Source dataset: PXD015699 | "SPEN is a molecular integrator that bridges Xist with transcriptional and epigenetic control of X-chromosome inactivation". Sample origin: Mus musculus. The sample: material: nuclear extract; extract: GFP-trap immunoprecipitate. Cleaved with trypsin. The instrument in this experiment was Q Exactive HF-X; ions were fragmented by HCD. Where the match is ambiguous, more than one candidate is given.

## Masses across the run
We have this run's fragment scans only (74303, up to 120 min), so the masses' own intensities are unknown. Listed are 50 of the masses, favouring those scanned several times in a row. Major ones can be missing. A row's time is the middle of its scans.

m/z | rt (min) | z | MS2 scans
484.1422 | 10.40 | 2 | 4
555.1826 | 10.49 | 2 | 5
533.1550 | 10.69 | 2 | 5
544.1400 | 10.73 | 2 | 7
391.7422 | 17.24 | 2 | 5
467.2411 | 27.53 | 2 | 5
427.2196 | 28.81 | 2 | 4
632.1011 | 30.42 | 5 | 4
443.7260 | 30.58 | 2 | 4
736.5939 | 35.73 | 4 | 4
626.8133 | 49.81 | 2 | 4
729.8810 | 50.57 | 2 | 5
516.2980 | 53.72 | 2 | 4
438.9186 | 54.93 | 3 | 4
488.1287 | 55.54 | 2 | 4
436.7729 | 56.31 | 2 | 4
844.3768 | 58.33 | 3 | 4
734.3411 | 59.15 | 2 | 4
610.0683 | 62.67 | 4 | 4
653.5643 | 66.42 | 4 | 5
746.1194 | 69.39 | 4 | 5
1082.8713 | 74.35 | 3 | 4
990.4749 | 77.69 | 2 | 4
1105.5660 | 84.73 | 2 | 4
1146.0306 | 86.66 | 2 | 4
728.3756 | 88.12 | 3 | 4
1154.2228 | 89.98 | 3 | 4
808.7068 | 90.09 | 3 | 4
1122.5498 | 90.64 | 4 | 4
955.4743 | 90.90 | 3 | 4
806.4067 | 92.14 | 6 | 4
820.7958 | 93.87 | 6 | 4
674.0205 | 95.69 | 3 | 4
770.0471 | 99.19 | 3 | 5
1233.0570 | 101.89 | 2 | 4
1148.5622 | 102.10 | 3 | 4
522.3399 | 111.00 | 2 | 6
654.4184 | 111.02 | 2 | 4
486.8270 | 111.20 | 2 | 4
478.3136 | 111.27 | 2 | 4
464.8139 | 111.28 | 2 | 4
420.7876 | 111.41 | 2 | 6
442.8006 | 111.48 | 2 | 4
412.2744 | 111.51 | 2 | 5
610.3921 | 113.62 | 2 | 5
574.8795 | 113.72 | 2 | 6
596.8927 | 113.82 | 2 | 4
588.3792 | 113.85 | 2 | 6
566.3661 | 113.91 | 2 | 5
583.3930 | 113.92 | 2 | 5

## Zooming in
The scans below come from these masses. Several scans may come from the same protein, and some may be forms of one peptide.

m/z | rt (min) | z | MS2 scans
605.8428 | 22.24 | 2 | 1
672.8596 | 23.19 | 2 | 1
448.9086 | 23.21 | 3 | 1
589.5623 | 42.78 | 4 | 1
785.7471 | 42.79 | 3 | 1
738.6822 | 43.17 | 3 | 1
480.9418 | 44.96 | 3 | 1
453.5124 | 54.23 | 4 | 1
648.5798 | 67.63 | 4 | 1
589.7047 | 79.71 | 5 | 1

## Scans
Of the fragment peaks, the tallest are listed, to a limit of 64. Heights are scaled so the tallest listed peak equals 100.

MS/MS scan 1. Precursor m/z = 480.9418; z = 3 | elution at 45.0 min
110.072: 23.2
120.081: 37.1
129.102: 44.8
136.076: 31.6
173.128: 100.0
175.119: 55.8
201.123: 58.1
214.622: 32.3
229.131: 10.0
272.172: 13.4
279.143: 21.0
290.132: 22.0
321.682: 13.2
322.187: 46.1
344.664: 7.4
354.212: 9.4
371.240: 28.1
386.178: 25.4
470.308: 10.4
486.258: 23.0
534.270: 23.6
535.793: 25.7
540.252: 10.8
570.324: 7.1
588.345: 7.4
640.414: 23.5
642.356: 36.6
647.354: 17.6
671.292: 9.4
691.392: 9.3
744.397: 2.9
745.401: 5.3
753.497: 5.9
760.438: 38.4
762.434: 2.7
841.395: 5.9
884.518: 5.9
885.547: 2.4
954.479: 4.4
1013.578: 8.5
Peak assignments:
175.119: y1+ +R
371.240: y3+ +PV
470.308: y4+ +V
640.414: y6+ +GL
753.497: y7+ +L
1013.578: y9+ +EM
214.622: b3++ +RRD
279.143: b4++ +E
344.664: b5++ +M
486.258: b8++ +LGL
535.793: b9++ +V
354.212: y3-NH3+
540.252: b4-NH3+
671.292: b5-NH3+
841.395: b7-NH3+
954.479: b8-NH3+
Best match: RRDEMLGLVPVR (0.99)
From: DNA repair protein RAD50 (Rad50, P70388)

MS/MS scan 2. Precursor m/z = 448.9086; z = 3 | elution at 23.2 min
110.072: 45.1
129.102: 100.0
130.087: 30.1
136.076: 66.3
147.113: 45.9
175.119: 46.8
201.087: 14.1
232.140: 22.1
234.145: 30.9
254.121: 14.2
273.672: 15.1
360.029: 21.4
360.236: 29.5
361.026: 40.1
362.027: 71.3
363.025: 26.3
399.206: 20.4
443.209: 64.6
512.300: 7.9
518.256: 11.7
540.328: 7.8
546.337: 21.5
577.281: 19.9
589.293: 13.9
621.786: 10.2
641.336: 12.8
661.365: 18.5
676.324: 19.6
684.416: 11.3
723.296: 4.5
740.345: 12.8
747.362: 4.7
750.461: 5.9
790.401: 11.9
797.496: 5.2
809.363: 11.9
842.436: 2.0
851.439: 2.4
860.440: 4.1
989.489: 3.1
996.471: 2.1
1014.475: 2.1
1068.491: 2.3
Peak assignments:
147.113: y1+ +K
518.256: y4+ +EQN
589.293: y5+ +A
676.324: y6+ +S
747.362: y7+ +A
860.440: y8+ +L
989.489: y9+ +E
129.102: y1-H2O+
130.087: y1-NH3+
842.436: y8-H2O+
Best match: LNKELASAEQNK (0.90)
From: DNA repair protein RAD50 (Rad50, P70388)

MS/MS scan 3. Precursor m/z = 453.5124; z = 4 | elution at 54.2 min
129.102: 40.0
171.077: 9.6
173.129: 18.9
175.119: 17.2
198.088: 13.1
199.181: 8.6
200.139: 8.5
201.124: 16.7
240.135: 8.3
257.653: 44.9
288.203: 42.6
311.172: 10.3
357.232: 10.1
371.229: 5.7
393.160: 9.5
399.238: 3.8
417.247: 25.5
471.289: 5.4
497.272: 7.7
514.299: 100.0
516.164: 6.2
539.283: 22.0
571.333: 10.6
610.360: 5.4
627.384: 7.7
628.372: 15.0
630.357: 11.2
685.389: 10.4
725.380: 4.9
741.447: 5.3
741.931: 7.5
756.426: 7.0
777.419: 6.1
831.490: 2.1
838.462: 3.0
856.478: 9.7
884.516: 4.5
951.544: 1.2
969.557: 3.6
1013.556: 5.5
Peak assignments:
175.119: y1+ +R
288.203: y2+ +L
417.247: y3+ +E
514.299: y4+ +P
257.653: y4++
627.384: y5+ +I
756.426: y6+ +E
884.516: y7+ +K
1013.556: y8+ +E
571.333: y9++ +K
685.389: y11++ +DL
741.931: y12++ +I
399.238: y3-H2O+
497.272: y4-NH3+
610.360: y5-NH3+
198.088: b2-H2O+
311.172: b3-H2O+
539.283: b5-H2O+
173.129: int SI-CO
201.124: int SI
371.229: int LKE
Best match: QSIIDLKEKEIPELR (0.99)
From: DNA repair protein RAD50 (Rad50, P70388)

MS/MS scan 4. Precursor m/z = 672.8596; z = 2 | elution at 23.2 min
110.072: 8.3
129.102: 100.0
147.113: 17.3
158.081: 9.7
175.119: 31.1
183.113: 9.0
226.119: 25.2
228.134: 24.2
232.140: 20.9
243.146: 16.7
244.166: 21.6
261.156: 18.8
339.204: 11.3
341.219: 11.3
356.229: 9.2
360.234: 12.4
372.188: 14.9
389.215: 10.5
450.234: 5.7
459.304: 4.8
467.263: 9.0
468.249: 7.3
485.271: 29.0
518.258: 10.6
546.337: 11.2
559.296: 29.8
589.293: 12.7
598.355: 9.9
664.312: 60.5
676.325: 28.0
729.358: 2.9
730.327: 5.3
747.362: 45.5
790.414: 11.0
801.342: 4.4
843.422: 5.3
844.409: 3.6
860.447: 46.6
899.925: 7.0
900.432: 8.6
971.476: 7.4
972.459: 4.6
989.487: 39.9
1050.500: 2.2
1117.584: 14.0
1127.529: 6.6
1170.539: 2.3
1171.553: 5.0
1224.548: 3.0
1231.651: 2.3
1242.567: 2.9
Same neutral mass as scan 2, at another charge and at about the same time. Shared peaks include that scan's y1+, y4+, y5+, y6+, y7+, y8+ and y9+.
Peak assignments:
147.113: y1+ +K
261.156: y2+ +N
389.215: y3+ +Q
518.258: y4+ +E
589.293: y5+ +A
676.325: y6+ +S
747.362: y7+ +A
860.447: y8+ +L
989.487: y9+ +E
1117.584: y10+ +K
559.296: y10++
228.134: b2+ +LN
356.229: b3+ +K
485.271: b4+ +E
598.355: b5+ +L
129.102: y1-H2O+
243.146: y2-H2O+
372.188: y3-NH3+
729.358: y7-H2O+
843.422: y8-NH3+
971.476: y9-H2O+
972.459: y9-NH3+
339.204: b3-NH3+
467.263: b4-H2O+
468.249: b4-NH3+
Best match: LNKELASAEQNK (0.99)
From: DNA repair protein RAD50 (Rad50, P70388)

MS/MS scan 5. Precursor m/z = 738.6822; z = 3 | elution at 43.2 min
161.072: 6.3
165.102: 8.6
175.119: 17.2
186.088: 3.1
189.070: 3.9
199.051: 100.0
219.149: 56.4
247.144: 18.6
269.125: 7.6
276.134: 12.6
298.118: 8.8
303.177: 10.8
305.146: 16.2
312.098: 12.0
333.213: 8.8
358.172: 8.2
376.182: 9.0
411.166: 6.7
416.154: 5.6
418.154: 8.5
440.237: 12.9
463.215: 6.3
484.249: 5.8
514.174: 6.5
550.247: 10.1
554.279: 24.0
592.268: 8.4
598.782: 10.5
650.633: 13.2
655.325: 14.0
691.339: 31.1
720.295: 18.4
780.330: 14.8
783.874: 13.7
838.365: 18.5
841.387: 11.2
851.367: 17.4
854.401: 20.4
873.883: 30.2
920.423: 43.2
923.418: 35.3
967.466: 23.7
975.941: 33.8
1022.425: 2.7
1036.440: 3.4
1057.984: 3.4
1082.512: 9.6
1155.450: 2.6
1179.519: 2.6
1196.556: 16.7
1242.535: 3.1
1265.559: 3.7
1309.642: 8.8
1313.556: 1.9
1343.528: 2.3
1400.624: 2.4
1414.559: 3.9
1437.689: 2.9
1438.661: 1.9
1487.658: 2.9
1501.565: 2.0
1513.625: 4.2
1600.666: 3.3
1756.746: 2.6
Peak assignments:
175.119: y1+ +R
303.177: y2+ +Q
440.237: y3+ +H
554.279: y4+ +N
691.339: y5+ +H
854.401: y6+ +Y
484.249: y7++ +L
1082.512: y8+ +D
1196.556: y9+ +N
598.782: y9++
1309.642: y10+ +L
655.325: y10++
1437.689: y11+ +Q
783.874: y12++ +E
841.387: y13++ +D
920.423: y15++ +GT
1057.984: y17++ +FQ
247.144: b2+ +VF
1179.519: y9-NH3+
975.941: y16-NH3++
358.172: b3-NH3+
219.149: a2+
186.088: int QG
276.134: int FQ
Best match: VFQGTDEQLNDLYHNHQR (0.99)
From: DNA repair protein RAD50 (Rad50, P70388)

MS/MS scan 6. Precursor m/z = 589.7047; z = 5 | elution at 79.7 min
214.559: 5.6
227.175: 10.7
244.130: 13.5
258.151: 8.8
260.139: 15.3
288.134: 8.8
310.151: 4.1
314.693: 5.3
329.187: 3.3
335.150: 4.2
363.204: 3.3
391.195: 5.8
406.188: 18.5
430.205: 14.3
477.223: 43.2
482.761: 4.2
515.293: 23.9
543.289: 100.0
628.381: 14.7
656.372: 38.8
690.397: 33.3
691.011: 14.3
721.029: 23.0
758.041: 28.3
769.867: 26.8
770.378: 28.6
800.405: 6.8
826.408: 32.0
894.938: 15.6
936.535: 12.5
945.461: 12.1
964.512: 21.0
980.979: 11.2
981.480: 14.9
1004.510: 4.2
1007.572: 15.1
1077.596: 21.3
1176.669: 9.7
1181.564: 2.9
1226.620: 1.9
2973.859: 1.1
Peak assignments:
391.195: y3+ +SER
1181.564: y10+
769.867: y13++ +ELD
826.408: y14++ +L
894.938: y15++ +H
945.461: y16++ +T
980.979: y17++ +A
721.029: y19+++ +SL
430.205: b4+
543.289: b5+ +L
656.372: b6+ +I
515.293: a5+
628.381: a6+
310.151: int ATH
981.480: y17++ iso1
Best match: ARDSLIQSLATHLELDGFERGPFSER (0.90)
From: DNA repair protein RAD50 (Rad50, P70388)
Probable co-eluting peptide: LIEALSHEAIVLAACGR (3+, m/z 589.33): b2+ 227.175, y3+ 335.150, y4+ 406.188, y5+ 477.223, b9+ 964.512, b10+ 1077.596, b11+ 1176.669

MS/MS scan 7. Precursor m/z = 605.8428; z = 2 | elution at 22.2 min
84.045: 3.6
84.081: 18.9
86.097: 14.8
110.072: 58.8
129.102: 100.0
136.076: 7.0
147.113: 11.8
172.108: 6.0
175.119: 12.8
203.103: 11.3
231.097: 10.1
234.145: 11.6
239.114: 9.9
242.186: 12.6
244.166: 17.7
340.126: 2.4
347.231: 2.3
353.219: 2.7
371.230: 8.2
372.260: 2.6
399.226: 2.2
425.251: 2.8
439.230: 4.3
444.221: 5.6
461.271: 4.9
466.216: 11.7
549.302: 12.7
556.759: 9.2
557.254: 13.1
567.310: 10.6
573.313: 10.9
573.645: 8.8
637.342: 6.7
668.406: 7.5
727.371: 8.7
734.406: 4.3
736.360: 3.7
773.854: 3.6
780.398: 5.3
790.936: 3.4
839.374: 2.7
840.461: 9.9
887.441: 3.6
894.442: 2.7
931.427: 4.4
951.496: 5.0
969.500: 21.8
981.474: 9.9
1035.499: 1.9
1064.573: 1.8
Peak assignments:
147.113: y1+ +K
234.145: y2+ +S
347.231: y3+ +L
461.271: y4+ +N
727.371: y6+ +EH
840.461: y7+ +I
969.500: y8+ +E
549.302: y9++ +K
242.186: b2+ +LK
371.230: b3+ +E
1064.573: b9+
129.102: y1-H2O+
951.496: y8-H2O+
353.219: b3-H2O+
84.045: immonium E-H2O
84.081: immonium K-NH3
86.097: immonium L/I
110.072: immonium H
Best match: LKEIEHNLSK (0.99)
From: DNA repair protein RAD50 (Rad50, P70388)

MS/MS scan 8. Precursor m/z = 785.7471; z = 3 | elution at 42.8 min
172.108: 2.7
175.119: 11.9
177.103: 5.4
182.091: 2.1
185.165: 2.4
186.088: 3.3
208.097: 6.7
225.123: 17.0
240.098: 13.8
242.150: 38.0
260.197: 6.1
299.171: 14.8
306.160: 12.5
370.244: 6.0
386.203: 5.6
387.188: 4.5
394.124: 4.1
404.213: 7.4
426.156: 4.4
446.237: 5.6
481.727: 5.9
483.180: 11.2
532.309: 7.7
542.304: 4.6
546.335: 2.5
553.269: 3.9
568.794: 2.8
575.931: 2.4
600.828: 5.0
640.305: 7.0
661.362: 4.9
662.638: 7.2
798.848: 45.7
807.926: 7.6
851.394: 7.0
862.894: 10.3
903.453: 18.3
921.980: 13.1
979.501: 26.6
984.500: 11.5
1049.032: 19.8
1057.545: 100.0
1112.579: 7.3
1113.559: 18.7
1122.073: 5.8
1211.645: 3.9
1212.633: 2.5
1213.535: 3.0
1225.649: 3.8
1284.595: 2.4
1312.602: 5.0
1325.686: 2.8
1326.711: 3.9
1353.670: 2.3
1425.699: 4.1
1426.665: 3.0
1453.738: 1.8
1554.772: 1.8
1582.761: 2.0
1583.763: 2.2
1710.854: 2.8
Peak assignments:
404.213: y3+ +QEK
532.309: y4+ +K
903.453: y7+ +NQE
807.926: y13++
921.980: y15++ +LD
979.501: y16++ +D
1057.545: y18++ +GV
242.150: b2+ +LQ
299.171: b3+ +G
1225.649: b11+
386.203: y3-H2O+
387.188: y3-NH3+
1112.579: y9-H2O+
1113.559: y9-NH3+
1049.032: y18-NH3++
225.123: b2-NH3+
186.088: int QG
Best match: LQGVDLDRTVQQVNQEKQEK (0.99)
From: DNA repair protein RAD50 (Rad50, P70388)

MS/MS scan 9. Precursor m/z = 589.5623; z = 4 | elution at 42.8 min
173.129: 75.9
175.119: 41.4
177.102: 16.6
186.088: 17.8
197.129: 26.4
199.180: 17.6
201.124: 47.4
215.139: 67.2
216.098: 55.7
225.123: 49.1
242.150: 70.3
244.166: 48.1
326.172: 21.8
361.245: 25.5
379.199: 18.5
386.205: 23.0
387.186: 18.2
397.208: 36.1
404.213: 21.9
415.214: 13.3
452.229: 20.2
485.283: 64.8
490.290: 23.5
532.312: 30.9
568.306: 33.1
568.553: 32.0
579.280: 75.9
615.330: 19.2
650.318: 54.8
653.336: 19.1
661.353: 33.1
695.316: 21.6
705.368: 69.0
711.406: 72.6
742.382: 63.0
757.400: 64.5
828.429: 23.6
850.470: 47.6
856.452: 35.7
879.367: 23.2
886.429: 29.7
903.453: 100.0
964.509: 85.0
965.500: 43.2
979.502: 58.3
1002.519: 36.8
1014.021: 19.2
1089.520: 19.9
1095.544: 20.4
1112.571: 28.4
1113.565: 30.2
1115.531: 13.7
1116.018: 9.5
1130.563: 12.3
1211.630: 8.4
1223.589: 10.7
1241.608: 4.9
The same neutral mass as scan 8, in a different charge state and at about the same time. Shared peaks include that scan's b2+, y3+, y4+, y7+ and y16++.
Peak assignments:
404.213: y3+ +QEK
532.312: y4+ +K
661.353: y5+ +E
903.453: y7+ +NQ
452.229: y7++
1002.519: y8+ +V
1130.563: y9+ +Q
979.502: y16++
653.336: y16+++
705.368: y18+++ +GV
242.150: b2+ +LQ
386.205: y3-H2O+
387.186: y3-NH3+
886.429: y7-NH3+
1112.571: y9-H2O+
1113.565: y9-NH3+
1241.608: y10-NH3+
856.452: y14-H2O++
225.123: b2-NH3+
485.283: int RTVQ
Best match: LQGVDLDRTVQQVNQEKQEK (0.90)
From: DNA repair protein RAD50 (Rad50, P70388)

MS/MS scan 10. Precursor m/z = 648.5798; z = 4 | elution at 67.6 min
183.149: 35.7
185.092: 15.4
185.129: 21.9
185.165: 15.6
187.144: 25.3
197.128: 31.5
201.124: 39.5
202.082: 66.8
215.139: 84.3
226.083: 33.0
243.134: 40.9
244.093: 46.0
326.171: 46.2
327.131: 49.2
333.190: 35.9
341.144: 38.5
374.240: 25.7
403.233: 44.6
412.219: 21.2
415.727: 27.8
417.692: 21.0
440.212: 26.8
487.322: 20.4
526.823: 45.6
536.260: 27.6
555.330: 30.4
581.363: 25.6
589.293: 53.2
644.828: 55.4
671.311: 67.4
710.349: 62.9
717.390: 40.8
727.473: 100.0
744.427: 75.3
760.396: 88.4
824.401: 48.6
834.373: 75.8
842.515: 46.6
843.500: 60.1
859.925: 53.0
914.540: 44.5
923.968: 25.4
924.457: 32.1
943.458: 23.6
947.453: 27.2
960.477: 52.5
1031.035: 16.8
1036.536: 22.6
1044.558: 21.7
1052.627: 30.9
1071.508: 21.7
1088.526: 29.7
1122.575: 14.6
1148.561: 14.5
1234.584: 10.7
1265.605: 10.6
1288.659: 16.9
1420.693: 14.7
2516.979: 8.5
Peak assignments:
403.233: y3+ +LDR
589.293: y5+ +AD
717.390: y6+ +K
960.477: y8+ +NE
1088.526: y9+ +Q
1288.659: y11+ +SL
644.828: y11++
710.349: y12++ +M
824.401: y14++ +EV
859.925: y15++ +A
923.968: y16++ +K
1031.035: y18++ +TL
202.082: b2+ +NS
943.458: y8-NH3+
1071.508: y9-NH3+
536.260: y9-NH3++
Best match: NSSIETLKAEVMSLQNEKADLDR (0.99)
From: DNA repair protein RAD50 (Rad50, P70388)

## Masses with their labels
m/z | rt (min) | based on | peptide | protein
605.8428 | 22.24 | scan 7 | LKEIEHNLSK | Rad50
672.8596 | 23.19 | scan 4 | LNKELASAEQNK | Rad50
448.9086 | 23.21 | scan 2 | LNKELASAEQNK | Rad50
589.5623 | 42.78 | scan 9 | LQGVDLDRTVQQVNQEKQEK | Rad50
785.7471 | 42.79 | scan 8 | LQGVDLDRTVQQVNQEKQEK | Rad50
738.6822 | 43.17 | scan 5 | VFQGTDEQLNDLYHNHQR | Rad50
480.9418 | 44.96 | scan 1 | RRDEMLGLVPVR | Rad50
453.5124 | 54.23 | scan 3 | QSIIDLKEKEIPELR | Rad50
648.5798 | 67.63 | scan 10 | NSSIETLKAEVMSLQNEKADLDR | Rad50
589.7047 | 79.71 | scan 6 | ARDSLIQSLATHLELDGFERGPFSER | Rad50

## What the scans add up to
- Scans 1, 2, 3, 4, 5, 6, 7, 8, 9 and 10: 8 peptides of DNA repair protein RAD50 (Rad50, P70388). These scans cover residues 255-264, 296-313, 366-391, 494-516, 597-608, 725-751 and 816-835 of its 1312 residues.